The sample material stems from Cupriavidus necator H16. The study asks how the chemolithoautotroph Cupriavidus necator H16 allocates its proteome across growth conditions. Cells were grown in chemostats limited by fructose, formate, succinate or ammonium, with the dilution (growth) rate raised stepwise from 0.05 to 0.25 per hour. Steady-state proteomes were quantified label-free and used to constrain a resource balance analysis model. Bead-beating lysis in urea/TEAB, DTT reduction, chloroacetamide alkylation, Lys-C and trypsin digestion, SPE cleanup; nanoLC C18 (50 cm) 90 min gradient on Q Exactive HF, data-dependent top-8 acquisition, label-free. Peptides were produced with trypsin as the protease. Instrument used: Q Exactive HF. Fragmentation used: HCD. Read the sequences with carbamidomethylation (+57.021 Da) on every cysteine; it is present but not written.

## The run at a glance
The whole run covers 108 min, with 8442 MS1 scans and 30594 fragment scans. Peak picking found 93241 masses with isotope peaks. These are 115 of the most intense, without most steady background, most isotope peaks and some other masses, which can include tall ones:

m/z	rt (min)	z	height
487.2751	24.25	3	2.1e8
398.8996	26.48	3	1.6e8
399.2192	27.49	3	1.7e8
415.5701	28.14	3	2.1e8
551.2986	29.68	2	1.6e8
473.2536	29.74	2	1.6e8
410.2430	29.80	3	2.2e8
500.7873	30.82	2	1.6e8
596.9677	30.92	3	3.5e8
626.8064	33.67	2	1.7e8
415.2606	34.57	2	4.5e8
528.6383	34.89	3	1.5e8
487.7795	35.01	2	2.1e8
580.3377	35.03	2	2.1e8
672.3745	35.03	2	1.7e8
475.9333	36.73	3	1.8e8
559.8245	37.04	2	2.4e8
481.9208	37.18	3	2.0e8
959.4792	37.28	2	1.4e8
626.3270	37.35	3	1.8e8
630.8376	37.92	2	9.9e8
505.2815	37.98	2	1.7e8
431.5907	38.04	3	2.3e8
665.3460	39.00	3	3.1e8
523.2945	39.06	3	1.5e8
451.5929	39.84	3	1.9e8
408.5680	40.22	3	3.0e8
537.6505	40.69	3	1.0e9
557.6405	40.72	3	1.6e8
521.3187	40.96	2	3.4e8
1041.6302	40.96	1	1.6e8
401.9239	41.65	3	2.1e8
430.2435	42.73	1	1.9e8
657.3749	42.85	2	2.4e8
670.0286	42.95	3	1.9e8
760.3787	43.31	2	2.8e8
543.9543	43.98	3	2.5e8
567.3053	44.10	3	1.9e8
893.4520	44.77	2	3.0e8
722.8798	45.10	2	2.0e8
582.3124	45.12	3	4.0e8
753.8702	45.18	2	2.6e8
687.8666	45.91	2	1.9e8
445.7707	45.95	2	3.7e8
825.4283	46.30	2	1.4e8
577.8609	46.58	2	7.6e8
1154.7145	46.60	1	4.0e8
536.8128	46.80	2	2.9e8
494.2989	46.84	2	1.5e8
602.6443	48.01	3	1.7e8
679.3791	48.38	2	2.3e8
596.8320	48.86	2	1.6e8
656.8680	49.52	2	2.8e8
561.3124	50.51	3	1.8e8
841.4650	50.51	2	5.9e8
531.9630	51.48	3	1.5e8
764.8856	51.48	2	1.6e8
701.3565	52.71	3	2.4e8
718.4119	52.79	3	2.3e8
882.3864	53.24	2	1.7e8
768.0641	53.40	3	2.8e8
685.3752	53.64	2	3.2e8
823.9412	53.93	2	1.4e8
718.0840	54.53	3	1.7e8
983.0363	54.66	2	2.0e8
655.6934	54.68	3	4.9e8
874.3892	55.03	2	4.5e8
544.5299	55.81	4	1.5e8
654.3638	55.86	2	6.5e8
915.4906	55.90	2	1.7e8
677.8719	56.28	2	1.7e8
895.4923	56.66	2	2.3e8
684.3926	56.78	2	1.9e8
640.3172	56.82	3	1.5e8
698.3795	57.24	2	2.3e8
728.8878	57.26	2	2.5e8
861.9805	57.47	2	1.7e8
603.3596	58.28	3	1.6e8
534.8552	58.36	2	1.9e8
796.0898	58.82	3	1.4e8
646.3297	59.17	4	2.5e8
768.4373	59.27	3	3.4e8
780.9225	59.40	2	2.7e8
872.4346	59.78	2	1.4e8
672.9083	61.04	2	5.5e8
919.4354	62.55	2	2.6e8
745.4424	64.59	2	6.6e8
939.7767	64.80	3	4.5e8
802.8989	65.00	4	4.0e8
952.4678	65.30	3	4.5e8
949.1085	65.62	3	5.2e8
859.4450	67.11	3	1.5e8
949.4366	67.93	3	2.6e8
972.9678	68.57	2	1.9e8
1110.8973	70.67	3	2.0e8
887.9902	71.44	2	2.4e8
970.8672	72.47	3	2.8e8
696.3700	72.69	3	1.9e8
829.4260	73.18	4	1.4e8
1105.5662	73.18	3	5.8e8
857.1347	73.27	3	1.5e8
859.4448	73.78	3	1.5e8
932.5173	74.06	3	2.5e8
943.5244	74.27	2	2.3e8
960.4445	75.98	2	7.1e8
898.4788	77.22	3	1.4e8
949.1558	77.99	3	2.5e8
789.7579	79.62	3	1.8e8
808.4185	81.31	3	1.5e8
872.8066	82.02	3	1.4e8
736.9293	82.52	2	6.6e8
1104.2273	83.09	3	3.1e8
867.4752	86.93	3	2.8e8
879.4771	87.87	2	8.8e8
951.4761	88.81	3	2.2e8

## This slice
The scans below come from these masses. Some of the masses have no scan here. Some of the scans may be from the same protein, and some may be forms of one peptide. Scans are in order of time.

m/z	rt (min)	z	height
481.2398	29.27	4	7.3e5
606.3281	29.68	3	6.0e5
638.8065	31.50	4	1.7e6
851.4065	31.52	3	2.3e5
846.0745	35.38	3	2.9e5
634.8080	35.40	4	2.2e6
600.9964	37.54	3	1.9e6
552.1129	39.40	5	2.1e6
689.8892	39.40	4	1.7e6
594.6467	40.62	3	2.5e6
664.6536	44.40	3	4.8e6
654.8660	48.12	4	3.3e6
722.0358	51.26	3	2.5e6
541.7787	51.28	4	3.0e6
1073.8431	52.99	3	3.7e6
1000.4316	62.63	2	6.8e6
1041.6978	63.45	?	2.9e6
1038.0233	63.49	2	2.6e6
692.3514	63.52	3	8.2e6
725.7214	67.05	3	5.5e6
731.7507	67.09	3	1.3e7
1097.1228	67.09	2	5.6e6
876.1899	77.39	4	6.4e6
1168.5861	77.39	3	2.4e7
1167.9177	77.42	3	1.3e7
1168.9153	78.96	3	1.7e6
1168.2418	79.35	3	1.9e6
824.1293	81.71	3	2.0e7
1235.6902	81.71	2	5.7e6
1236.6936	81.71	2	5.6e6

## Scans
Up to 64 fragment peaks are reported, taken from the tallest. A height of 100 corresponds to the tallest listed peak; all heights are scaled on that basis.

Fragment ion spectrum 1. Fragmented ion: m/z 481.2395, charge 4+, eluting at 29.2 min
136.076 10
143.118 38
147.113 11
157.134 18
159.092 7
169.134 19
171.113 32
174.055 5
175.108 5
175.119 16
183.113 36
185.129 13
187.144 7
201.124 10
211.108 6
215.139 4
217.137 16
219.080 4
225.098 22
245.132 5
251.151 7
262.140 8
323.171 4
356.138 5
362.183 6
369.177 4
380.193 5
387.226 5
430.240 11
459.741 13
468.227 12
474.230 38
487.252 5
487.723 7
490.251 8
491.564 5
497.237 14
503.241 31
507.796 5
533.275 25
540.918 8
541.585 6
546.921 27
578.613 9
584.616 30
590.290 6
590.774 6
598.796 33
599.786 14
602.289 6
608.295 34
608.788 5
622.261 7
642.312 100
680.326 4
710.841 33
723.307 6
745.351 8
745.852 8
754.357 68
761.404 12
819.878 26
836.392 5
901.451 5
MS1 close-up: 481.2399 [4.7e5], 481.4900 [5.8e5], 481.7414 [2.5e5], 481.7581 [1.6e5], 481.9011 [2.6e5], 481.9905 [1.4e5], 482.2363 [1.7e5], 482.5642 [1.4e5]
Hits: {"VALMSHSMFGSSTRPSAR": 0.99}
Protein: Malic enzyme (NADP) (maeB, Q0KCX7)
What each peak is: 143.12 = a2; 157.13 = internal AL-CO; 171.11 = b2; 175.12 = y1; 185.13 = internal AL; 217.14 = internal LM-CO; 219.08 = internal MS; 225.10 = internal SH; 245.13 = internal LM; 356.14 = internal MSH; 430.24 = y4; 459.74 = y9^2; 474.23 = y13^3; 503.24 = y14^3; 533.28 = y10^2; 546.92 = y15^3; 584.62 = y16^3; 598.80 = y11^2; 608.30 = y17^3; 642.31 = y12^2; 710.84 = y13^2; 745.35 = y14-H2O^2; 745.85 = y14-H2O^2 isotope; 754.36 = y14^2; 819.88 = y15^2; 901.45 = y9-NH3

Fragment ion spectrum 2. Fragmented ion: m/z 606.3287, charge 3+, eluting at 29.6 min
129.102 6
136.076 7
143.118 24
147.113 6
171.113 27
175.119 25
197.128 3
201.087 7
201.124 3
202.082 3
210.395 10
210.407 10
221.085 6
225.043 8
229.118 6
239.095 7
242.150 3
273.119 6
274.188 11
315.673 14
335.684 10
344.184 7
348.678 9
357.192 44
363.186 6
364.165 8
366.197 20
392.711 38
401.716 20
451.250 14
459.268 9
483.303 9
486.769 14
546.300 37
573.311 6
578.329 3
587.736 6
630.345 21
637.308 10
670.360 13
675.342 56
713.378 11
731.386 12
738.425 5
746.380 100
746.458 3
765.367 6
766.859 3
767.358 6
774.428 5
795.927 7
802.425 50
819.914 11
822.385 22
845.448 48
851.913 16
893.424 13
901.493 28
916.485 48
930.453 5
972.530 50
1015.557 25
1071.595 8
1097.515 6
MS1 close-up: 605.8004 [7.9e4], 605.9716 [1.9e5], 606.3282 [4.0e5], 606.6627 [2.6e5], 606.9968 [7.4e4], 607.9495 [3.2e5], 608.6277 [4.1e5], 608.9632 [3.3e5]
Hits: {"RIVNM[Oxidation]TAVAVAESNAVR": 0.99}
Protein: Malic enzyme (NADP) (maeB, Q0KCX7)
What each peak is: 143.12 = internal AV-CO; 171.11 = internal AV; 175.12 = y1; 201.09 = internal AE; 202.08 = internal SN; 242.15 = internal AVA; 273.12 = internal SNA; 274.19 = y2; 315.67 = b5^2; 357.19 = b6-H2O^2; 366.20 = b6^2; 392.71 = b7-H2O^2; 401.72 = b7^2; 451.25 = b8^2; 459.27 = y4; 483.30 = b4; 486.77 = b9^2; 546.30 = y5; 630.35 = b5; 675.34 = y6; 713.38 = b6-H2O; 731.39 = b6; 738.43 = b7-CH4SO; 746.38 = y7; 774.43 = a7; 802.43 = b7; 845.45 = y8; 901.49 = b8; 916.49 = y9; 972.53 = b9; 1015.56 = y10; 1071.60 = b10

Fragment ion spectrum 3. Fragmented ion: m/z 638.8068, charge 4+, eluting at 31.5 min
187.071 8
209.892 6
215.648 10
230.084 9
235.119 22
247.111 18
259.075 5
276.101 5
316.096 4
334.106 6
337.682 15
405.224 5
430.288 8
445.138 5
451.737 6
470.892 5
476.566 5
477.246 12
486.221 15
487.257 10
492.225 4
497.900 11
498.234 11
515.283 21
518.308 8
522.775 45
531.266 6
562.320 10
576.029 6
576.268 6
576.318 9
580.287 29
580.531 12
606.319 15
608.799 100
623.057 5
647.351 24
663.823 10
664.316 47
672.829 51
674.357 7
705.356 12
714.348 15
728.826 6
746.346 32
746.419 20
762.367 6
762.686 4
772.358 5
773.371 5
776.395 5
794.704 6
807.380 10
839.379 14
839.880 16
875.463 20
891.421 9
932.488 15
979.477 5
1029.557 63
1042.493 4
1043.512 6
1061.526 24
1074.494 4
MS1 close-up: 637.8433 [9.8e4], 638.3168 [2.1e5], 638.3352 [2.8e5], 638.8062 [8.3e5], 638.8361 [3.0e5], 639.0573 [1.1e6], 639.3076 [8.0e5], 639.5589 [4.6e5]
Hits: {"VAPHLEVEGEM[Oxidation]QGDAALDEDVRR": 0.99}
Protein: Malic enzyme (NADP) (maeB, Q0KCX7)
What each peak is: 187.07 = internal EG; 215.65 = y3^2; 235.12 = internal PH; 276.10 = internal M[Oxidation]Q; 316.10 = internal GEM[Oxidation]-H2O; 334.11 = internal GEM[Oxidation]; 337.68 = y5^2; 405.22 = b4; 430.29 = y3; 451.74 = y7^2; 477.25 = internal PHLE; 487.26 = y8^2; 497.90 = y13^3; 498.23 = y13^3 isotope; 518.31 = b5; 522.78 = y9^2; 531.27 = b10^2; 576.32 = internal PHLEV; 580.29 = y10^2; 608.80 = y11^2; 647.35 = b6; 663.82 = y12-H2O^2; 664.32 = y12-NH3^2; 672.83 = y12^2; 674.36 = y5; 705.36 = internal PHLEVE; 714.35 = y13-CH4SO^2; 746.35 = y13^2; 746.42 = b7; 772.36 = y6-NH3; 794.70 = y21^3; 807.38 = y15-CH4SO^2; 839.38 = y15^2; 839.88 = y15^2 isotope; 875.46 = b8; 932.49 = b9; 1042.49 = y19-CH4SO^2; 1043.51 = b10-H2O; 1061.53 = b10; 1074.49 = y19^2

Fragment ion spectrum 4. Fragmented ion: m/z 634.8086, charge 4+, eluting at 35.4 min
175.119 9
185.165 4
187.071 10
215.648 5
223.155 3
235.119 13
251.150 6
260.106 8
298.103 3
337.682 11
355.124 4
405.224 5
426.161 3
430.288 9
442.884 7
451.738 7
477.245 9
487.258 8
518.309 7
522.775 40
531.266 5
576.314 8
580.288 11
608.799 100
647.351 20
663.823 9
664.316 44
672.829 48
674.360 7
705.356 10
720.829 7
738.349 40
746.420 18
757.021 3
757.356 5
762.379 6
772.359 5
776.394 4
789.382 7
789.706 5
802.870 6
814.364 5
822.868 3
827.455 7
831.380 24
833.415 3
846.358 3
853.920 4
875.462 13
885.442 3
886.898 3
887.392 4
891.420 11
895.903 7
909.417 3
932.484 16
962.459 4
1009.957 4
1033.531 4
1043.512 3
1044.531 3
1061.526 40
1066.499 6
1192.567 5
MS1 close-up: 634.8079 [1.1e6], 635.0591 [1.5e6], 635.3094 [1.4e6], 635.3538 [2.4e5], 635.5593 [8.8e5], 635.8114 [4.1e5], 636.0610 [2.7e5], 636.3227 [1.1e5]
Against scan 3, the neutral mass is about 15.99 Da lighter. Recurring here: scan 3's y5, y5^2, y7^2, y8^2, y9^2, y10^2, y11^2 and y12^2. Moved by the same mass, divided by the ion's charge: scan 3's y13^2 to 738.35, y15^2 to 831.38, y19^2 to 1066.50.
Hits: {"VAPHLEVEGEMQGDAALDEDVRR": 0.99}
Protein: Malic enzyme (NADP) (maeB, Q0KCX7)
What each peak is: 175.12 = y1; 187.07 = internal EG; 215.65 = y3^2; 223.16 = internal HL-CO; 235.12 = internal PH; 251.15 = internal HL; 260.11 = internal MQ; 337.68 = y5^2; 405.22 = b4; 430.29 = y3; 451.74 = y7^2; 477.25 = internal PHLE; 487.26 = y8^2; 518.31 = b5; 522.78 = y9^2; 531.27 = b10^2; 576.31 = internal PHLEV; 580.29 = y10^2; 608.80 = y11^2; 647.35 = b6; 663.82 = y12-H2O^2; 664.32 = y12-NH3^2; 672.83 = y12^2; 674.36 = y5; 705.36 = internal PHLEVE; 738.35 = y13^2; 746.42 = b7; 757.02 = y20^3; 757.36 = y20^3 isotope; 772.36 = y6-NH3; 789.38 = y6; 802.87 = y14^2; 822.87 = y15-NH3^2; 831.38 = y15^2; 875.46 = b8; 885.44 = y7-NH3; 886.90 = y16-H2O^2; 887.39 = y16-NH3^2; 895.90 = y16^2; 932.48 = b9; 1009.96 = y18^2; 1033.53 = a10; 1043.51 = b10-H2O; 1061.53 = b10; 1066.50 = y19^2; 1192.57 = b11

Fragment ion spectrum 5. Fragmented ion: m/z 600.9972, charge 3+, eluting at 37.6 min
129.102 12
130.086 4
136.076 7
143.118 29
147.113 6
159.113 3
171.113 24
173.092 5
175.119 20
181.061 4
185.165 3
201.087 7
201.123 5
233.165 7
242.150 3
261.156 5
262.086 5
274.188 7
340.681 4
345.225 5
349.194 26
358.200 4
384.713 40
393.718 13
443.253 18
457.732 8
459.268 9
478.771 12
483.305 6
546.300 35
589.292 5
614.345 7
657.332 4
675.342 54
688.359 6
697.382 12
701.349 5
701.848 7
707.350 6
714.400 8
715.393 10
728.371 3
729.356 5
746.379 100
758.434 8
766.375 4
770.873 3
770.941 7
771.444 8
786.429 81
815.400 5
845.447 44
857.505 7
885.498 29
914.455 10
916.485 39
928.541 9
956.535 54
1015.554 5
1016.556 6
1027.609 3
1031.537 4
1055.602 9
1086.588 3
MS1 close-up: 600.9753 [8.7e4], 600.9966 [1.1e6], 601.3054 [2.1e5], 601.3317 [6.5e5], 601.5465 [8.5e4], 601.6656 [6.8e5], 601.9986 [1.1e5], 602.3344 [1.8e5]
Compared with scan 2, the neutral mass is about 15.99 Da lighter. Recurring here: that scan's y2, y4, y5, y6, y7, y8, y9 and y10. Moved by the same mass, divided by the ion's charge: that scan's b5 to 614.35, b6 to 715.39, b6^2 to 358.20, b7 to 786.43, b7^2 to 393.72.
Hits: {"RIVNMTAVAVAESNAVR": 0.99}
Protein: Malic enzyme (NADP) (maeB, Q0KCX7)
What each peak is: 143.12 = internal AV-CO; 171.11 = internal AV; 173.09 = internal TA; 175.12 = y1; 201.09 = internal AE; 242.15 = internal AVA; 274.19 = y2; 345.23 = y3; 349.19 = b6-H2O^2; 358.20 = b6^2; 384.71 = b7-H2O^2; 393.72 = b7^2; 443.25 = b8^2; 459.27 = y4; 478.77 = b9^2; 483.31 = b4; 546.30 = y5; 614.35 = b5; 657.33 = y6-H2O; 675.34 = y6; 697.38 = b6-H2O; 715.39 = b6; 728.37 = y7-H2O; 729.36 = y7-NH3; 746.38 = y7; 758.43 = a7; 786.43 = b7; 845.45 = y8; 857.51 = a8; 885.50 = b8; 916.49 = y9; 928.54 = a9; 956.54 = b9; 1015.55 = y10; 1016.56 = y10 isotope; 1027.61 = a10; 1055.60 = b10; 1086.59 = y11

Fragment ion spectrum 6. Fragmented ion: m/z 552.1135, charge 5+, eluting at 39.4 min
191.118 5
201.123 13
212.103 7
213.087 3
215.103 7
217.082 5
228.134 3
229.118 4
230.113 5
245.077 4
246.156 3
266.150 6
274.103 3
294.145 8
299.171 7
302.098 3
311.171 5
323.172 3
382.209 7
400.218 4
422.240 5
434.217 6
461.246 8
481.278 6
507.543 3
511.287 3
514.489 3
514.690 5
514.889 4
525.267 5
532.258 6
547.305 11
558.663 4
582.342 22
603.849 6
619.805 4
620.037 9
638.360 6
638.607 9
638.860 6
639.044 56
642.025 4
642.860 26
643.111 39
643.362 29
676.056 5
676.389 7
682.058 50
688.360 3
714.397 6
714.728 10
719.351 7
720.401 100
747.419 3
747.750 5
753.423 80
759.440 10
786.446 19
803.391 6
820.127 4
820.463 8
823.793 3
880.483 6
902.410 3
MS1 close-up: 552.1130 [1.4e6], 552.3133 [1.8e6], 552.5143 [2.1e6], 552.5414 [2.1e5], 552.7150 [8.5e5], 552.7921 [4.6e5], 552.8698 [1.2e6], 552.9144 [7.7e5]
Hits: {"AVQTVVDEGLARPTLIGRPHVIQMR": 0.99}
Protein: Malic enzyme (NADP) (maeB, Q0KCX7)
What each peak is: 201.12 = internal TV; 212.10 = internal QT-H2O; 215.10 = internal VD; 217.08 = internal DE-CO; 228.13 = internal VQ; 230.11 = internal QT; 245.08 = internal DE; 299.17 = b3; 302.10 = internal DEG; 382.21 = b4-H2O; 400.22 = b4; 434.22 = y3; 481.28 = b5-H2O; 547.31 = y4; 558.66 = y14^3; 582.34 = y15^3; 603.85 = y10^2; 620.04 = y16^3; 639.04 = y17^3; 682.06 = y18^3; 720.40 = y19^3; 753.42 = y20^3; 759.44 = y13^2; 786.45 = y21^3; 820.13 = y22^3; 820.46 = y22^3 isotope; 880.48 = y7

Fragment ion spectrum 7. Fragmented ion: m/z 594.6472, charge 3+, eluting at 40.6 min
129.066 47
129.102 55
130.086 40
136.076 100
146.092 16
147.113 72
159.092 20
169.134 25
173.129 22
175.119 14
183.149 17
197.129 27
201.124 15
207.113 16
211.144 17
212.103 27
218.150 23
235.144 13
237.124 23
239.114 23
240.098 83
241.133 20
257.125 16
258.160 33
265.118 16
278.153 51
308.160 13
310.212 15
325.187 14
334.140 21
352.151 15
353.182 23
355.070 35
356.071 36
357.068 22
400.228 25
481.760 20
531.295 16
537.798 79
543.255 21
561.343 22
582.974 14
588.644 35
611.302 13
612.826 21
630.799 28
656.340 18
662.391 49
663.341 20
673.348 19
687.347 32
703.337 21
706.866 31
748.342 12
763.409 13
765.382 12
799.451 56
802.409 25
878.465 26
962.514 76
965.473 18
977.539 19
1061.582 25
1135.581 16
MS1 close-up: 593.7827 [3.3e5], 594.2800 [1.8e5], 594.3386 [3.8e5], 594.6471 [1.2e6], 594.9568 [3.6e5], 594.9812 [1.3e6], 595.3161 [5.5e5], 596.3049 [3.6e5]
Hits: {"QQLSTYVYHTGLIMK": 0.99}
Protein: Malic enzyme (NADP) (maeB, Q0KCX7)
What each peak is: 129.10 = y1-H2O; 130.09 = y1-NH3; 136.08 = imm Y; 147.11 = y1; 173.13 = internal LS-CO; 201.12 = internal LS; 237.12 = internal TY-CO; 239.11 = b2-H2O; 240.10 = b2-NH3; 257.13 = b2; 265.12 = internal TY; 278.15 = y2; 334.14 = internal STY-H2O; 352.15 = internal STY; 353.18 = b3-NH3; 400.23 = y7^2; 481.76 = y8^2; 531.30 = y9^2; 561.34 = y5; 588.64 = precursor-H2O^3; 611.30 = b10^2; 612.83 = y10^2; 630.80 = b11-H2O^2; 662.39 = y6; 687.35 = b12-H2O^2; 703.34 = b6-H2O; 706.87 = y12^2; 763.41 = y13^2; 799.45 = y7; 802.41 = b7-H2O; 962.51 = y8; 965.47 = b8-H2O; 1061.58 = y9

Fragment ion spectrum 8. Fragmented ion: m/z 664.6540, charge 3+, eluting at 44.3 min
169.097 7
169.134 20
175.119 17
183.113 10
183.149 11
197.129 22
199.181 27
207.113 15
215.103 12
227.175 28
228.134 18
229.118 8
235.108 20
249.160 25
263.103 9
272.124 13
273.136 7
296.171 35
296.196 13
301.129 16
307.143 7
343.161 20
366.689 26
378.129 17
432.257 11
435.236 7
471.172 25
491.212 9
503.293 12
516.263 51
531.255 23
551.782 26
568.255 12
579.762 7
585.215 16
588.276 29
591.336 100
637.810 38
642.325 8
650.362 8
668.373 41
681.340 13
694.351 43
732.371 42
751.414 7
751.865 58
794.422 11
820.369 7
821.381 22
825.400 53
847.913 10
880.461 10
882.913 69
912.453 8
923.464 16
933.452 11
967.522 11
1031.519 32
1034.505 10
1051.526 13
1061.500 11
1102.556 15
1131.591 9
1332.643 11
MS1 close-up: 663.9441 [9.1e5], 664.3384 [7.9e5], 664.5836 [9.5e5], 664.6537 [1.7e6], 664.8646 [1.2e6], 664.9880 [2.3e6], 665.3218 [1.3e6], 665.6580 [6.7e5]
Hits: {"AGVDFDLVNPEEDPRYR": 0.99}
Protein: Malic enzyme (NADP) (maeB, Q0KCX7)
What each peak is: 175.12 = y1; 228.13 = b3; 272.12 = internal GVD; 296.17 = y4^2; 343.16 = b4; 378.13 = internal DFD; 471.17 = internal PEED; 491.21 = internal DFDL; 531.26 = y8^2; 579.76 = y9-NH3^2; 588.28 = y9^2; 591.34 = y4; 637.81 = y10^2; 694.35 = y11^2; 751.87 = y12^2; 825.40 = y13^2; 882.91 = y14^2; 1061.50 = y8

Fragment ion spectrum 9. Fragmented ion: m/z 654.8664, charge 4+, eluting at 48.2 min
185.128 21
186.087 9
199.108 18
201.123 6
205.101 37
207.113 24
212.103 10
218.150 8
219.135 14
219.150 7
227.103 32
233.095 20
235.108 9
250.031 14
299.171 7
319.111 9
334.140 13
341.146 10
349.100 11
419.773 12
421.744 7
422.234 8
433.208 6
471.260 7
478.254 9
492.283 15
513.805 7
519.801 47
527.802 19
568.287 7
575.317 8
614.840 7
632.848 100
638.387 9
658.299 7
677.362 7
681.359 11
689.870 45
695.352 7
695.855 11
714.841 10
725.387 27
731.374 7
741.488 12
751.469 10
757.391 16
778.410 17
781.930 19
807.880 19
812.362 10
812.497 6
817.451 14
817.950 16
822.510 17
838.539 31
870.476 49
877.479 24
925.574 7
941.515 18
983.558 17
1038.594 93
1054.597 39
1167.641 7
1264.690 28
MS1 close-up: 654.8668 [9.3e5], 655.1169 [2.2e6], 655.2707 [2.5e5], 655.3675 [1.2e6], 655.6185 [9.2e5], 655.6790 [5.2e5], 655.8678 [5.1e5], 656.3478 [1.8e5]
Hits: {"TMADKPIILALANPEPEIRPEVAK": 0.99}
Protein: Malic enzyme (NADP) (maeB, Q0KCX7)
What each peak is: 185.13 = internal LA; 186.09 = internal AN; 199.11 = internal PE-CO; 201.12 = y2-NH3; 205.10 = a2; 212.10 = internal NP; 218.15 = y2; 227.10 = internal PE; 233.10 = b2; 299.17 = internal LAN; 341.15 = internal NPE; 422.23 = y11^3; 492.28 = b9^2; 519.80 = y9^2; 527.80 = b10^2; 575.32 = y10-H2O^2; 632.85 = y11^2; 681.36 = y12-NH3^2; 689.87 = y12^2; 725.39 = y13^2; 757.39 = b7; 781.93 = y14^2; 812.50 = y7; 817.45 = y15^2; 817.95 = y15^2 isotope; 870.48 = b8; 983.56 = b9; 1038.59 = y9; 1054.60 = b10; 1167.64 = y10; 1264.69 = y11

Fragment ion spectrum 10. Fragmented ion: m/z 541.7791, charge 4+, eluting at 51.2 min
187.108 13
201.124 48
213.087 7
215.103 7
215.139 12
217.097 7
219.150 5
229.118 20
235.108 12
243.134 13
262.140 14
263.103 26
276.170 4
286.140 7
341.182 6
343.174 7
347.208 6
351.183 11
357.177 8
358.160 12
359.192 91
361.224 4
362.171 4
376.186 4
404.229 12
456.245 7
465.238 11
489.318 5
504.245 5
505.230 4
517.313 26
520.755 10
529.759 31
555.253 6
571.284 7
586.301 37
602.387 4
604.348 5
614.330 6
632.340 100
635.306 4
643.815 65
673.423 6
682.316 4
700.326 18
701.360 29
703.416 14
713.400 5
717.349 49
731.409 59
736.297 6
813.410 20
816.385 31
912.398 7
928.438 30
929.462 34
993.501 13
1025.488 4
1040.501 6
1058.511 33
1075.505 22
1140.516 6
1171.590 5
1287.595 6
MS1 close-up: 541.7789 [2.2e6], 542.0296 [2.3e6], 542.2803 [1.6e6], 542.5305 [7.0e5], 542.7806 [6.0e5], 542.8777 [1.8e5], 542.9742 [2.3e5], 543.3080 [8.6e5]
Hits: {"KFAGIDVFDIELDARDPDK": 0.99}
Protein: Malic enzyme (NADP) (maeB, Q0KCX7)
What each peak is: 187.11 = internal DV-CO; 201.12 = internal ID-CO; 213.09 = internal DP; 215.10 = internal DV; 215.14 = internal IE-CO; 229.12 = internal ID; 235.11 = internal FD-CO; 243.13 = internal IE; 262.14 = y2; 263.10 = internal FD; 276.17 = b2; 286.14 = internal GID; 341.18 = y3-H2O; 343.17 = internal DAR; 347.21 = b3; 351.18 = y6^2; 357.18 = internal AGID; 358.16 = internal DIE; 359.19 = y3; 362.17 = internal DVF; 376.19 = internal FDI; 404.23 = b4; 465.24 = y8^2; 489.32 = a5; 505.23 = internal FDIE; 517.31 = b5; 520.76 = y9-H2O^2; 529.76 = y9^2; 586.30 = y10^2; 604.35 = a6; 614.33 = b6-H2O; 632.34 = b6; 635.31 = y11-NH3^2; 643.82 = y11^2; 701.36 = y6; 703.42 = a7; 713.40 = b7-H2O; 717.35 = y12^2; 731.41 = b7; 816.39 = y7; 929.46 = y8; 993.50 = b9; 1040.50 = y9-H2O; 1058.51 = y9; 1171.59 = y10

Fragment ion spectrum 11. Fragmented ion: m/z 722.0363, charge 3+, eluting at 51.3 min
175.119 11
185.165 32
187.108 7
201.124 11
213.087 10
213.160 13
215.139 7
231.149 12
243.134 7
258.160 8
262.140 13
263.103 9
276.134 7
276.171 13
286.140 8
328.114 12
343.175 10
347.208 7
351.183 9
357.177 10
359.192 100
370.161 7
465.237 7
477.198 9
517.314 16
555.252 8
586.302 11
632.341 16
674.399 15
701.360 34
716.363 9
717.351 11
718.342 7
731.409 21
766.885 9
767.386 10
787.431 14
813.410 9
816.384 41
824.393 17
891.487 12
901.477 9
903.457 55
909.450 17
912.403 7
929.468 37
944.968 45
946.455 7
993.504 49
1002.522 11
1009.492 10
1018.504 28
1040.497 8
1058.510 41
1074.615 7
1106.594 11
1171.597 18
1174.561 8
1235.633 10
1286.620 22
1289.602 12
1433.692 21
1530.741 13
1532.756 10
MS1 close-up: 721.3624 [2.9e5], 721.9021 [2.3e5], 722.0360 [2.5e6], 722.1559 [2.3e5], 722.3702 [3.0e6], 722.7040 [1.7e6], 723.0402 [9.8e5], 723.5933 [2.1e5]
The same neutral mass as scan 10, at another charge and at about the same time. Shared peaks include that scan's y6^2, y7, y8, y8^2, y9, y10, y10^2 and y12^2.
Hits: {"KFAGIDVFDIELDARDPDK": 0.99}
Protein: Malic enzyme (NADP) (maeB, Q0KCX7)
What each peak is: 213.09 = internal DP; 215.14 = internal IE-CO; 243.13 = internal IE; 258.16 = b2-H2O; 262.14 = y2; 263.10 = internal FD; 276.13 = internal FAG; 276.17 = b2; 286.14 = internal GID; 328.11 = internal DPD; 343.18 = internal DAR; 347.21 = b3; 351.18 = y6^2; 357.18 = internal AGID; 359.19 = y3; 465.24 = y8^2; 477.20 = internal DVFD; 517.31 = b5; 586.30 = y10^2; 632.34 = b6; 701.36 = y6; 716.36 = precursor-NH3^3; 717.35 = y12^2; 731.41 = b7; 766.89 = y13^2; 767.39 = y13^2 isotope; 816.38 = y7; 824.39 = y14^2; 903.46 = b16^2; 909.45 = y16^2; 929.47 = y8; 944.97 = y17^2; 993.50 = b9; 1009.49 = b18^2; 1018.50 = y18^2; 1040.50 = y9-H2O; 1058.51 = y9; 1106.59 = b10; 1171.60 = y10; 1235.63 = b11; 1286.62 = y11; 1433.69 = y12; 1532.76 = y13

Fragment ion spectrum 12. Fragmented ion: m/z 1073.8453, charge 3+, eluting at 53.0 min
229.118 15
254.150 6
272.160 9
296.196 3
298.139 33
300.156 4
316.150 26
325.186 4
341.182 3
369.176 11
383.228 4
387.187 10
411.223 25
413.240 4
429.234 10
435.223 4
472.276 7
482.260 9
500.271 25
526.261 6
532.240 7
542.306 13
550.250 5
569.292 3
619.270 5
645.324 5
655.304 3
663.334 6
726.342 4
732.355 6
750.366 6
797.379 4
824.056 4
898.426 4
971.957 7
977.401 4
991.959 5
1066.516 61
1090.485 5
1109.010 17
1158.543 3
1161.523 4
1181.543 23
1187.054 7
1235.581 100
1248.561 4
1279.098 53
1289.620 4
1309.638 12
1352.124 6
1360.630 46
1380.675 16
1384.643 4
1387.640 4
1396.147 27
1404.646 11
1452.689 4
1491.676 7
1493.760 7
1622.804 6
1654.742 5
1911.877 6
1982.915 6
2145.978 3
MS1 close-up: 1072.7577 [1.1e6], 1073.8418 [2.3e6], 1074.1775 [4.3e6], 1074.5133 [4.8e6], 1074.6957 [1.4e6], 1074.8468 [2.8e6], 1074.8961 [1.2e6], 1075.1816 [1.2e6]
Hits: {"DLSLAYSPGVAYACEEIAKDPATAAEYTSR": 0.99}
Protein: Malic enzyme (NADP) (maeB, Q0KCX7)
What each peak is: 229.12 = b2; 254.15 = internal PGV; 272.16 = internal SLA; 298.14 = b3-H2O; 316.15 = b3; 325.19 = internal PGVA; 341.18 = internal KDP; 411.22 = b4-H2O; 429.23 = b4; 435.22 = internal SLAY; 472.28 = a5; 482.26 = b5-H2O; 500.27 = b5; 526.26 = y4; 645.32 = b6-H2O; 655.30 = y5; 663.33 = b6; 726.34 = y6; 732.36 = b7-H2O; 750.37 = b7; 797.38 = y7; 898.43 = y8; 991.96 = y18^2; 1066.52 = y10; 1109.01 = y20^2; 1158.54 = y21^2; 1181.54 = y11; 1187.05 = y22^2; 1235.58 = y23^2; 1279.10 = y24^2; 1309.64 = y12; 1352.12 = y25-NH3^2; 1360.63 = y25^2; 1380.68 = y13; 1387.64 = y26-NH3^2; 1396.15 = y26^2; 1452.69 = y27^2; 1493.76 = y14; 1622.80 = y15; 1911.88 = y17; 1982.92 = y18; 2145.98 = y19

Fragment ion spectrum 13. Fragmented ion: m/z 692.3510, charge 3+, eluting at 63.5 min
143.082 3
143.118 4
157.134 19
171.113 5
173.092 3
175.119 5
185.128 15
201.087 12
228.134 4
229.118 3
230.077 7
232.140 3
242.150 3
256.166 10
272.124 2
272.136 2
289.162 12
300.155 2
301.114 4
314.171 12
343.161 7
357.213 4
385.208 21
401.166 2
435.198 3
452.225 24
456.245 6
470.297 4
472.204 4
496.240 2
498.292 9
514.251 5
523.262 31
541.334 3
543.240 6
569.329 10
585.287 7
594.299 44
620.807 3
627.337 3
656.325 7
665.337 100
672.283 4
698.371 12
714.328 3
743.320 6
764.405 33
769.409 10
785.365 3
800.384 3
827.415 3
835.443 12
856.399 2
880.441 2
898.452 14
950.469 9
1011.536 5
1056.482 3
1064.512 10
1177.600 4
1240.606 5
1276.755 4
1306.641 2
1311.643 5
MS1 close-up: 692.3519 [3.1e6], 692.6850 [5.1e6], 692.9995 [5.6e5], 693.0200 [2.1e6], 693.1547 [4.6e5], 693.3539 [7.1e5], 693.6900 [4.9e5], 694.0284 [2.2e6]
Hits: {"AIAELAEAELNDAVAAAYGGR": 0.99}
Protein: Malic enzyme (NADP) (maeB, Q0KCX7)
What each peak is: 143.08 = internal AA; 143.12 = internal AV-CO; 157.13 = a2; 171.11 = internal AV; 173.09 = internal AE-CO; 175.12 = y1; 185.13 = b2; 201.09 = internal AE; 228.13 = internal LN; 230.08 = internal ND; 232.14 = y2; 242.15 = internal AVA; 256.17 = b3; 272.12 = internal AEA; 272.14 = y3-NH3; 289.16 = y3; 301.11 = internal NDA; 314.17 = internal IAE; 343.16 = internal LND; 357.21 = a4; 385.21 = b4; 401.17 = internal AEAE; 435.20 = y4-NH3; 452.23 = y4; 470.30 = a5; 472.20 = internal ELND; 498.29 = b5; 523.26 = y5; 541.33 = a6; 569.33 = b6; 594.30 = y6; 665.34 = y7; 698.37 = b7; 764.41 = y8; 769.41 = b8; 835.44 = y9; 880.44 = b9-H2O; 898.45 = b9; 950.47 = y10; 1011.54 = b10; 1064.51 = y11; 1177.60 = y12; 1240.61 = b12; 1306.64 = y13; 1311.64 = b13

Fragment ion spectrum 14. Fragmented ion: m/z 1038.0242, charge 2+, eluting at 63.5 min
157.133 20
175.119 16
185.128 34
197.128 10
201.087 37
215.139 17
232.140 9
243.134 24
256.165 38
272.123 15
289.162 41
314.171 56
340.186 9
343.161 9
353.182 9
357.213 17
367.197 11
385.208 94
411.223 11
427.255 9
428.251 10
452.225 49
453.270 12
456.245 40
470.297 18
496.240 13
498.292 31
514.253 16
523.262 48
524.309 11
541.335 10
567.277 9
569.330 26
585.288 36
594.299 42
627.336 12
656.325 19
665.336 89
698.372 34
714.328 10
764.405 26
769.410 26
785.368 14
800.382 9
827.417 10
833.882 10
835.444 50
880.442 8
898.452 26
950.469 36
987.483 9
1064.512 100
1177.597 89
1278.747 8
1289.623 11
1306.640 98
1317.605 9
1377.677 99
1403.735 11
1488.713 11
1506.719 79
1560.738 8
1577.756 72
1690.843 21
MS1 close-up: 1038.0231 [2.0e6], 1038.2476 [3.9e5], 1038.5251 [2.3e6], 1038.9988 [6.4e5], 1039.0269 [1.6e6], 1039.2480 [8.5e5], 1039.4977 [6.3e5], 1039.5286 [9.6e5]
The same neutral mass as scan 13, in a different charge state and at about the same time. Shared peaks include that scan's y6, y7, y8, y9, y10, y11, y12 and y13.
Hits: {"AIAELAEAELNDAVAAAYGGR": 0.99}
Protein: Malic enzyme (NADP) (maeB, Q0KCX7)
What each peak is: 157.13 = a2; 175.12 = y1; 185.13 = b2; 201.09 = internal AE; 215.14 = internal EL-CO; 232.14 = y2; 243.13 = internal EL; 256.17 = b3; 272.12 = internal AEA; 289.16 = y3; 314.17 = internal IAE; 343.16 = internal LND; 357.21 = a4; 367.20 = b4-H2O; 385.21 = b4; 427.26 = internal IAEL; 452.23 = y4; 470.30 = a5; 498.29 = b5; 523.26 = y5; 541.34 = a6; 569.33 = b6; 594.30 = y6; 665.34 = y7; 698.37 = b7; 764.41 = y8; 769.41 = b8; 835.44 = y9; 880.44 = b9-H2O; 898.45 = b9; 950.47 = y10; 1064.51 = y11; 1177.60 = y12; 1289.62 = y13-NH3; 1306.64 = y13; 1377.68 = y14; 1488.71 = y15-H2O; 1506.72 = y15; 1560.74 = y16-NH3; 1577.76 = y16; 1690.84 = y17

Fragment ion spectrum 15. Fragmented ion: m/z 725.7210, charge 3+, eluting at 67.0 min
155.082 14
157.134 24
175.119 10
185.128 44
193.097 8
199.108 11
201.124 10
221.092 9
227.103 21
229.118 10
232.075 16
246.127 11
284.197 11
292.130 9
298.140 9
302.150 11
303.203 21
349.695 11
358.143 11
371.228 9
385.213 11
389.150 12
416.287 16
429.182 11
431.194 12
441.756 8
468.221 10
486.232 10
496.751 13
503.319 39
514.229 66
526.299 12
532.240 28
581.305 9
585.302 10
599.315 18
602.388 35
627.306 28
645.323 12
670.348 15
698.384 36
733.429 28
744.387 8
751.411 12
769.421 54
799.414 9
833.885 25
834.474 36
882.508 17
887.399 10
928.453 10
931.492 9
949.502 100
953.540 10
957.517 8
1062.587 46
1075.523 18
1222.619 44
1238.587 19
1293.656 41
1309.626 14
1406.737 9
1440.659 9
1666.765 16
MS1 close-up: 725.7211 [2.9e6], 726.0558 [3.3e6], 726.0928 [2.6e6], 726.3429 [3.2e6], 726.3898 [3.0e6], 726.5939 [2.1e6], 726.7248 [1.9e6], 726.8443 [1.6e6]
Hits: {"LAVSGAGAAAIACLDTMVSLGVK": 0.99}
Protein: Malic enzyme (NADP) (maeB, Q0KCX7)
What each peak is: 157.13 = a2; 185.13 = b2; 201.12 = internal SL; 229.12 = internal LD; 232.08 = internal AC; 284.20 = b3; 303.20 = y3; 371.23 = b4; 389.15 = internal CLD; 416.29 = y4; 503.32 = y5; 602.39 = y6; 698.38 = b9; 733.43 = y7; 751.41 = b10-H2O; 769.42 = b10; 834.47 = y8; 882.51 = b11; 931.49 = y9-H2O; 949.50 = y9; 953.54 = b12; 1062.59 = y10; 1222.62 = y11; 1293.66 = y12; 1406.74 = y13

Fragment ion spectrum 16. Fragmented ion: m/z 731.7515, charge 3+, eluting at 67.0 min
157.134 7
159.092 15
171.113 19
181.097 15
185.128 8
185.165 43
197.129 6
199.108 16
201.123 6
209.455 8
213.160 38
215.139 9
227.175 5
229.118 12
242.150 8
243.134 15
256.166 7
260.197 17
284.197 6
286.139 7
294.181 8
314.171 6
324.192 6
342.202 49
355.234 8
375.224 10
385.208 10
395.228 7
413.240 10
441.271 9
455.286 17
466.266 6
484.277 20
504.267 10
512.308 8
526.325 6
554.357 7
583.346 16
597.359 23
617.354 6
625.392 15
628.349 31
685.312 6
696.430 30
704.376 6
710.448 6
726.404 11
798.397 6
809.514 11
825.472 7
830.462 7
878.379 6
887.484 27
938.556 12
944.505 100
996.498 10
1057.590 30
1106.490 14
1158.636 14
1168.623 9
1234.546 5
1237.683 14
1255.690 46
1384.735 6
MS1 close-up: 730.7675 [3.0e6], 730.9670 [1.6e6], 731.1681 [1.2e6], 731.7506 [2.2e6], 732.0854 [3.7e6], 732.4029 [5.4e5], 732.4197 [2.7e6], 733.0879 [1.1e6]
Hits: {"IVEIVAALEPTLGGVNLEDIK": 0.99}
Protein: Malic enzyme (NADP) (maeB, Q0KCX7)
What each peak is: 157.13 = internal AL-CO; 171.11 = internal VA; 181.10 = internal PT-H2O; 185.13 = internal AL; 185.17 = a2; 197.13 = internal TL-H2O; 199.11 = internal PT; 201.12 = internal VE-CO; 213.16 = b2; 215.14 = internal TL; 229.12 = internal VE; 242.15 = internal VAA; 243.13 = internal EI; 256.17 = internal AAL; 260.20 = y2; 284.20 = internal IVA; 314.17 = internal ALE; 324.19 = b3-H2O; 342.20 = b3; 355.23 = internal IVAA; 375.22 = y3; 385.21 = internal AALE; 413.24 = internal EIVA; 441.27 = internal VEIV; 455.29 = b4; 504.27 = y4; 554.36 = b5; 617.35 = y5; 625.39 = b6; 628.35 = y12^2; 696.43 = b7; 809.51 = b8; 830.46 = y7; 887.48 = y8; 938.56 = b9; 944.51 = y9; 1057.59 = y10; 1158.64 = y11; 1237.68 = y12-H2O; 1255.69 = y12; 1384.74 = y13

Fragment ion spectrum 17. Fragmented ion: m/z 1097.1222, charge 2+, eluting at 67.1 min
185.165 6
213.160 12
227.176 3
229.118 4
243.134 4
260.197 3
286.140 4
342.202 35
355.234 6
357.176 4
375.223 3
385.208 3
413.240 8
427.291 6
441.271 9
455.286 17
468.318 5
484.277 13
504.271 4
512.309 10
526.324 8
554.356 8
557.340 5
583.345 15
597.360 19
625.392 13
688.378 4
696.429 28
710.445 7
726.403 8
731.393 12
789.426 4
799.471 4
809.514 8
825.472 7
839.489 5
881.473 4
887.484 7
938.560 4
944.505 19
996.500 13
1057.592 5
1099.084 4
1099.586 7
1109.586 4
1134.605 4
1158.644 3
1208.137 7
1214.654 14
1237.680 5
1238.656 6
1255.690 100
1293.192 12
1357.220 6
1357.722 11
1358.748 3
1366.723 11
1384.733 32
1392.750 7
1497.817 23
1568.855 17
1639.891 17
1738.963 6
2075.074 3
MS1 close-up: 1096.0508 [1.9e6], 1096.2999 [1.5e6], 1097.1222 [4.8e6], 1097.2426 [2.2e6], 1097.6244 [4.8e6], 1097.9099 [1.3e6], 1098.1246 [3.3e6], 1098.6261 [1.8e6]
Same neutral mass as scan 16, in a different charge state and at about the same time. Shared peaks include that scan's y3, y4, y8, y9, y10, y11, y12 and y13.
Hits: {"IVEIVAALEPTLGGVNLEDIK": 0.99}
Protein: Malic enzyme (NADP) (maeB, Q0KCX7)
What each peak is: 185.17 = a2; 213.16 = b2; 229.12 = internal VE; 243.13 = internal EI; 260.20 = y2; 342.20 = b3; 355.23 = internal IVAA; 357.18 = internal NLE; 375.22 = y3; 385.21 = internal AALE; 413.24 = internal EIVA; 427.29 = a4; 441.27 = internal VEIV; 455.29 = b4; 504.27 = y4; 554.36 = b5; 625.39 = b6; 696.43 = b7; 731.39 = y6; 809.51 = b8; 887.48 = y8; 938.56 = b9; 944.51 = y9; 1057.59 = y10; 1158.64 = y11; 1237.68 = y12-H2O; 1238.66 = y12-NH3; 1255.69 = y12; 1366.72 = y13-H2O; 1384.73 = y13; 1497.82 = y14; 1568.86 = y15; 1639.89 = y16; 1738.96 = y17

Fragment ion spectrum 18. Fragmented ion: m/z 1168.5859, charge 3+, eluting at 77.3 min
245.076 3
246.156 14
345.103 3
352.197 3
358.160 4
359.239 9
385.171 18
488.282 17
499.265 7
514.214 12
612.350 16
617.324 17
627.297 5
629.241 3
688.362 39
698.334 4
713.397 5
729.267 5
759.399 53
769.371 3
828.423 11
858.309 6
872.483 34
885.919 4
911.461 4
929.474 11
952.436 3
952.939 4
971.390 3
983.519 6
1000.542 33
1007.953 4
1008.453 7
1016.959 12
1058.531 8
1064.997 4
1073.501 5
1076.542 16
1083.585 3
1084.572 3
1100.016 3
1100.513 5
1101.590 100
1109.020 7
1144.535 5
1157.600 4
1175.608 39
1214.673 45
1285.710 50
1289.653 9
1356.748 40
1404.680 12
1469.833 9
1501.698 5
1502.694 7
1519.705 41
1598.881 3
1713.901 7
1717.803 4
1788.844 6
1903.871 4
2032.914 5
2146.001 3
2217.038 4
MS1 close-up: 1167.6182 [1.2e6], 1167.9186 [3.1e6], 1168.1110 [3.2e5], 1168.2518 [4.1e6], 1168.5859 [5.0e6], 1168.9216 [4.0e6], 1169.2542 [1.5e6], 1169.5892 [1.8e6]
Hits: {"HTLFITDTFVNDDPTADELAAITQLAAEEIAR with an M+2 precursor": 0.99}
Protein: Malic enzyme (NADP) (maeB, Q0KCX7)
What each peak is: 245.08 = internal DE; 246.16 = y2; 345.10 = internal NDD; 352.20 = b3; 358.16 = internal DEL; 359.24 = y3; 385.17 = internal DPTA; 488.28 = y4; 499.27 = b4; 514.21 = internal PTADE; 612.35 = b5; 617.32 = y5; 627.30 = internal PTADEL; 688.36 = y6; 713.40 = b6; 759.40 = y7; 828.42 = b7; 872.48 = y8; 885.92 = b16-H2O^2; 911.46 = b8-H2O; 929.47 = b8; 952.44 = b17^2; 952.94 = b17^2 isotope; 983.52 = y9-NH3; 1000.54 = y9; 1007.95 = b18-H2O^2; 1008.45 = b18-NH3^2; 1016.96 = b18^2; 1058.53 = b9-H2O; 1065.00 = b19-NH3^2; 1073.50 = b19^2; 1076.54 = b9; 1083.59 = y10-H2O; 1084.57 = y10-NH3; 1100.02 = b20-H2O^2; 1100.51 = b20-NH3^2; 1101.59 = y10; 1109.02 = b20^2; 1144.54 = b21^2; 1157.60 = b10-H2O; 1175.61 = b10; 1214.67 = y11; 1285.71 = y12; 1289.65 = b11; 1356.75 = y13; 1404.68 = b12; 1469.83 = y14; 1501.70 = b13-H2O; 1502.69 = b13-H2O isotope; 1519.71 = b13; 1598.88 = y15; 1713.90 = y16; 1717.80 = b15; 1788.84 = b16; 1903.87 = b17; 2032.91 = b18; 2146.00 = b19; 2217.04 = b20

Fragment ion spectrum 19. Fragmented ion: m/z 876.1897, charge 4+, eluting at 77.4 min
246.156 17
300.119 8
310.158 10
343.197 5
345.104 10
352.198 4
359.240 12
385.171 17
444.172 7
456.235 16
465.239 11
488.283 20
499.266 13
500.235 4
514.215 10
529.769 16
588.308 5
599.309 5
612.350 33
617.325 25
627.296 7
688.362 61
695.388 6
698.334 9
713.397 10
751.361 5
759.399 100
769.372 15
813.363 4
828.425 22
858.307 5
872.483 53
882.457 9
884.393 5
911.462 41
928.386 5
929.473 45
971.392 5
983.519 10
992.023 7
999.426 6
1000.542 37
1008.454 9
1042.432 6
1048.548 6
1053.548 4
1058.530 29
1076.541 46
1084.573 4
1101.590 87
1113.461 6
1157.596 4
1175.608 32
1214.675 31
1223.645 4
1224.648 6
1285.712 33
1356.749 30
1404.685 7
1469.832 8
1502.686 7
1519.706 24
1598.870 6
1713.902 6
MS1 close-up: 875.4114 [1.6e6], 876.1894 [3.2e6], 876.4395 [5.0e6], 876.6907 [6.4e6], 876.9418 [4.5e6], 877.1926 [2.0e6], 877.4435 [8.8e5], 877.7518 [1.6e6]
Hits: {"HTLFITDTFVNDDPTADELAAITQLAAEEIAR": 0.99}
Protein: Malic enzyme (NADP) (maeB, Q0KCX7)
What each peak is: 246.16 = y2; 343.20 = internal ITQ; 345.10 = internal NDD; 352.20 = b3; 359.24 = y3; 385.17 = internal DPTA; 444.17 = internal VNDD; 456.24 = b8-H2O^2; 465.24 = b8^2; 488.28 = y4; 499.27 = b4; 514.22 = internal PTADE; 529.77 = b9-H2O^2; 588.31 = b10^2; 599.31 = y5-H2O; 612.35 = b5; 617.33 = y5; 627.30 = internal PTADEL; 688.36 = y6; 695.39 = b6-H2O; 713.40 = b6; 759.40 = y7; 828.43 = b7; 872.48 = y8; 911.46 = b8-H2O; 929.47 = b8; 983.52 = y9-NH3; 992.02 = y19^2; 1000.54 = y9; 1008.45 = b18-NH3^2; 1048.55 = a9; 1058.53 = b9-H2O; 1076.54 = b9; 1084.57 = y10-NH3; 1101.59 = y10; 1157.60 = b10-H2O; 1175.61 = b10; 1214.68 = y11; 1285.71 = y12; 1356.75 = y13; 1404.69 = b12; 1469.83 = y14; 1502.69 = b13-NH3; 1519.71 = b13; 1598.87 = y15; 1713.90 = y16

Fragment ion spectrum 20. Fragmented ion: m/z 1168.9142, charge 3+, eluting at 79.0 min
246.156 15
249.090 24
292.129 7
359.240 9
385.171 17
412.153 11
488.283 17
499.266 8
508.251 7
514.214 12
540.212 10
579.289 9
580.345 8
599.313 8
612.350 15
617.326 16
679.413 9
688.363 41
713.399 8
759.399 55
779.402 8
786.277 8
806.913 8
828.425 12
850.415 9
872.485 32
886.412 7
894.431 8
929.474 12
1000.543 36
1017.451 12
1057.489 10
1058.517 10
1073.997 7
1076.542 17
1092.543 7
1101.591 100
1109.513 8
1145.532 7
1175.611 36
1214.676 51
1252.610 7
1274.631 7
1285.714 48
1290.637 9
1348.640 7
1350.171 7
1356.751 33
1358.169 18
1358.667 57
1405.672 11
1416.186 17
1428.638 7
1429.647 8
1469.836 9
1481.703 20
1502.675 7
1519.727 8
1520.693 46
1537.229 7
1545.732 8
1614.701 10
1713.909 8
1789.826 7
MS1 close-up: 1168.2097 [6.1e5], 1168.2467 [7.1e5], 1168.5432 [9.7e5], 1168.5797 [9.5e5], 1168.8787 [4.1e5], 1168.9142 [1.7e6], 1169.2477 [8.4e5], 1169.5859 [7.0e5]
Hits: {"HTLFITDTFVN[Deamidated]DDPTADELAAITQLAAEEIAR with an M+2 precursor": 0.90}
Protein: Malic enzyme (NADP) (maeB, Q0KCX7)
What each peak is: 246.16 = y2; 359.24 = y3; 385.17 = internal DPTA; 488.28 = y4; 499.27 = b4; 514.21 = internal PTADE; 599.31 = y5-H2O; 612.35 = b5; 617.33 = y5; 688.36 = y6; 713.40 = b6; 759.40 = y7; 828.43 = b7; 872.49 = y8; 886.41 = b16-H2O^2; 929.47 = b8; 1000.54 = y9; 1017.45 = b18^2; 1074.00 = b19^2; 1076.54 = b9; 1101.59 = y10; 1109.51 = b20^2; 1175.61 = b10; 1214.68 = y11; 1285.71 = y12; 1290.64 = b11; 1356.75 = y13; 1405.67 = b12; 1469.84 = y14; 1502.68 = b13-H2O; 1520.69 = b13; 1713.91 = y16; 1789.83 = b16

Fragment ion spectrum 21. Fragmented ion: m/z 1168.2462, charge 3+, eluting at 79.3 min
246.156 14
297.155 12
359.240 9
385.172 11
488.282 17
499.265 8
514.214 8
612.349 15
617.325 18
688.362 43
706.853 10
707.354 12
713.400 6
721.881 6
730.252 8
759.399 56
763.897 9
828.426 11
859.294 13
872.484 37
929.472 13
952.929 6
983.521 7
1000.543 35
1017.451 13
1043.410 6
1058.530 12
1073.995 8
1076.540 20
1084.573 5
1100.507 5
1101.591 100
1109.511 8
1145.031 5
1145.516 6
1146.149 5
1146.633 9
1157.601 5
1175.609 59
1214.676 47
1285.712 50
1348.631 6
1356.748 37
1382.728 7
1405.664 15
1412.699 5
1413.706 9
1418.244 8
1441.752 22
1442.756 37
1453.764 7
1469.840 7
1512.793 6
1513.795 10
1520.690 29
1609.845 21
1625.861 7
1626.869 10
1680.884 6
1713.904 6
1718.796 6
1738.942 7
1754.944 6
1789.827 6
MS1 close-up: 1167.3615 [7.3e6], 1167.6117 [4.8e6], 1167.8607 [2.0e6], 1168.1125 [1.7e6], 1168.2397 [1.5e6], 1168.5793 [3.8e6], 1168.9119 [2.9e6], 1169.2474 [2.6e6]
Compared with scan 19, the neutral mass is about 0.99 Da heavier. Recurring here: that scan's y8, y9, y10, y11, y12, y13, y14 and y16. Shifted by that mass: scan 19's b12 to 1405.66, b13 to 1520.69.
Hits: {"HTLFITDTFVN[Deamidated]DDPTADELAAITQLAAEEIAR": 0.95}
Protein: Malic enzyme (NADP) (maeB, Q0KCX7)
What each peak is: 246.16 = y2; 359.24 = y3; 385.17 = internal DPTA; 488.28 = y4; 499.27 = b4; 514.21 = internal PTADE; 612.35 = b5; 617.33 = y5; 688.36 = y6; 713.40 = b6; 759.40 = y7; 828.43 = b7; 872.48 = y8; 929.47 = b8; 952.93 = b17^2; 983.52 = y9-NH3; 1000.54 = y9; 1017.45 = b18^2; 1058.53 = b9-H2O; 1074.00 = b19^2; 1076.54 = b9; 1100.51 = b20-H2O^2; 1101.59 = y10; 1109.51 = b20^2; 1145.03 = b21^2; 1157.60 = b10-H2O; 1175.61 = b10; 1214.68 = y11; 1285.71 = y12; 1356.75 = y13; 1405.66 = b12; 1469.84 = y14; 1520.69 = b13; 1713.90 = y16; 1718.80 = b15; 1789.83 = b16

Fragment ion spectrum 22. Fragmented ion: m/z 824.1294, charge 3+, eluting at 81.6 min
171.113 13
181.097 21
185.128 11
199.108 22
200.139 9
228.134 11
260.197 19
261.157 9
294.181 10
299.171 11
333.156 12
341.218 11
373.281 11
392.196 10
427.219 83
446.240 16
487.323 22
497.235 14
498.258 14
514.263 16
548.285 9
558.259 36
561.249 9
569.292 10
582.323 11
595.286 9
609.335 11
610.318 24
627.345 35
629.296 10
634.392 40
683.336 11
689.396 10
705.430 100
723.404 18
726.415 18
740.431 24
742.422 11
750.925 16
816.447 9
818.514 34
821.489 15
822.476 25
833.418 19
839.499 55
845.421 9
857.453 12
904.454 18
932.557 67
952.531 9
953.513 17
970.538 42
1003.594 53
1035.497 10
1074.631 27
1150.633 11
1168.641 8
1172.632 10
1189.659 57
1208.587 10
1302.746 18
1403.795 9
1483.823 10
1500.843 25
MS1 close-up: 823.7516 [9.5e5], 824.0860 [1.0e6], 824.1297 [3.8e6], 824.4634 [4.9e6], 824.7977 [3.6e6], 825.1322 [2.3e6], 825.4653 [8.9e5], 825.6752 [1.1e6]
Hits: {"LAGSANLLVMPTLDAANIAFNLLK": 0.99}
Protein: Malic enzyme (NADP) (maeB, Q0KCX7)
What each peak is: 171.11 = internal PT-CO; 181.10 = internal PT-H2O; 185.13 = b2; 199.11 = internal PT; 200.14 = internal NL-CO; 228.13 = internal NL; 260.20 = y2; 299.17 = internal ANL; 333.16 = internal AFN; 341.22 = internal NLL; 373.28 = y3; 427.22 = internal PTLD; 446.24 = internal NIAF; 487.32 = y4; 497.24 = b6-NH3; 498.26 = internal PTLDA; 514.26 = b6; 569.29 = internal PTLDAA; 609.34 = b7-H2O; 610.32 = b7-NH3; 627.35 = b7; 634.39 = y5; 705.43 = y6; 723.40 = b8-NH3; 740.43 = b8; 750.93 = y14^2; 816.45 = y15^2; 818.51 = y7; 821.49 = b9-H2O; 822.48 = b9-NH3; 839.50 = b9; 932.56 = y8; 952.53 = b10-H2O; 953.51 = b10-NH3; 970.54 = b10; 1003.59 = y9; 1074.63 = y10; 1150.63 = b12-H2O; 1168.64 = b12; 1172.63 = y11-NH3; 1189.66 = y11; 1302.75 = y12; 1403.80 = y13; 1483.82 = y14-NH3; 1500.84 = y14

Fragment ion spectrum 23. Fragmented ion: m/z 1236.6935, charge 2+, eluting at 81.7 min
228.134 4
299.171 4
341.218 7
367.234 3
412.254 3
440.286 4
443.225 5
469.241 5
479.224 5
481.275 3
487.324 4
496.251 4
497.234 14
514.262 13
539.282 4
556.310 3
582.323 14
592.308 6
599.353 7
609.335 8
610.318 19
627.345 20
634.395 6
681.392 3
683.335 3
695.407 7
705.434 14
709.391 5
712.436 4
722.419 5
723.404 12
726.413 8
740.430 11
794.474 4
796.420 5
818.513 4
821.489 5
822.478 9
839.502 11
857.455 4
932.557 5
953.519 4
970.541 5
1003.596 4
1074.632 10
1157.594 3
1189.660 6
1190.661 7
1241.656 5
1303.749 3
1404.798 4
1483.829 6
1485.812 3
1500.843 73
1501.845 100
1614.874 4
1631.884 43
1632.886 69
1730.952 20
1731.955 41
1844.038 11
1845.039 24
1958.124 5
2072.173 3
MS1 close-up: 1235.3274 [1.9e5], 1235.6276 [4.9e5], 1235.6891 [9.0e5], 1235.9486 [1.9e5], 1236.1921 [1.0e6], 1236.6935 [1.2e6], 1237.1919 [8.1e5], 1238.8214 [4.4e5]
Hits: {"LAGSANLLVMPTLDAANIAFNLLK with an M+2 precursor": 0.98}
Protein: Malic enzyme (NADP) (maeB, Q0KCX7)
What each peak is: 228.13 = internal NL; 299.17 = internal ANL; 341.22 = internal NLL; 412.25 = internal ANLL; 440.29 = internal NLLV; 487.32 = y4; 496.25 = b6-H2O; 497.23 = b6-NH3; 514.26 = b6; 599.35 = a7; 609.34 = b7-H2O; 610.32 = b7-NH3; 627.35 = b7; 634.40 = y5; 705.43 = y6; 712.44 = a8; 722.42 = b8-H2O; 723.40 = b8-NH3; 740.43 = b8; 818.51 = y7; 821.49 = b9-H2O; 822.48 = b9-NH3; 839.50 = b9; 932.56 = y8; 953.52 = b10-NH3; 970.54 = b10; 1003.60 = y9; 1074.63 = y10; 1189.66 = y11; 1190.66 = y11 isotope; 1483.83 = y14-NH3; 1500.84 = y14; 1501.85 = y14 isotope; 1631.88 = y15; 1632.89 = y15 isotope; 1730.95 = y16; 1731.96 = y16 isotope; 1844.04 = y17; 1845.04 = y17 isotope

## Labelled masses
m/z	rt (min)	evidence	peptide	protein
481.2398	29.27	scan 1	VALMSHSMFGSSTRPSAR	maeB
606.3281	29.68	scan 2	RIVNM[Oxidation]TAVAVAESNAVR	maeB
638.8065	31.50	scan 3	VAPHLEVEGEM[Oxidation]QGDAALDEDVRR	maeB
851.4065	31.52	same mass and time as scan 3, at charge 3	VAPHLEVEGEM[Oxidation]QGDAALDEDVRR	maeB
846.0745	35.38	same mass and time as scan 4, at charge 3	VAPHLEVEGEMQGDAALDEDVRR	maeB
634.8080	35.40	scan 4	VAPHLEVEGEMQGDAALDEDVRR	maeB
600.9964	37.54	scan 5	RIVNMTAVAVAESNAVR	maeB
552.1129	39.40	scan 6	AVQTVVDEGLARPTLIGRPHVIQMR	maeB
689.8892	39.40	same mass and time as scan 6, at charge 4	AVQTVVDEGLARPTLIGRPHVIQMR	maeB
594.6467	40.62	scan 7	QQLSTYVYHTGLIMK	maeB
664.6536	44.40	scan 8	AGVDFDLVNPEEDPRYR	maeB
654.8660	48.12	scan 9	TMADKPIILALANPEPEIRPEVAK	maeB
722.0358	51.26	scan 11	KFAGIDVFDIELDARDPDK	maeB
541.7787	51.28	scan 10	KFAGIDVFDIELDARDPDK	maeB
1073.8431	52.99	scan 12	DLSLAYSPGVAYACEEIAKDPATAAEYTSR	maeB
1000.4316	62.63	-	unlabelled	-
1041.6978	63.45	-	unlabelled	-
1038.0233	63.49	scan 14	AIAELAEAELNDAVAAAYGGR	maeB
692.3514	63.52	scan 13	AIAELAEAELNDAVAAAYGGR	maeB
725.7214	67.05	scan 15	LAVSGAGAAAIACLDTMVSLGVK	maeB
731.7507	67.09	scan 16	IVEIVAALEPTLGGVNLEDIK	maeB
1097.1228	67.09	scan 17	IVEIVAALEPTLGGVNLEDIK	maeB
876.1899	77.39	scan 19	HTLFITDTFVNDDPTADELAAITQLAAEEIAR	maeB
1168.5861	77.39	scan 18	HTLFITDTFVNDDPTADELAAITQLAAEEIAR with an M+2 precursor	maeB
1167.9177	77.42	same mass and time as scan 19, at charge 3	HTLFITDTFVNDDPTADELAAITQLAAEEIAR	maeB
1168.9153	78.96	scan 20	HTLFITDTFVN[Deamidated]DDPTADELAAITQLAAEEIAR with an M+2 precursor	maeB
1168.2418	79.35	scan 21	HTLFITDTFVN[Deamidated]DDPTADELAAITQLAAEEIAR	maeB
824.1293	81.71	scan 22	LAGSANLLVMPTLDAANIAFNLLK	maeB
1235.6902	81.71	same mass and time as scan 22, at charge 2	LAGSANLLVMPTLDAANIAFNLLK	maeB
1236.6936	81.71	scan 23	LAGSANLLVMPTLDAANIAFNLLK with an M+2 precursor	maeB

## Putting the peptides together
- Scans 1, 2, 3, 4, 5, 6, 7, 8, 9, 10, 11, 12, 13, 14, 15, 16, 17, 18, 19, 20, 21, 22 and 23: 14 peptides of Malic enzyme (NADP) (maeB, Q0KCX7). These scans cover residues 50-79, 116-155, 206-228, 291-314, 365-385, 433-447, 473-497, 507-523, 606-637, 644-661, 673-695, 703-726 and 757-773 of its 773 residues.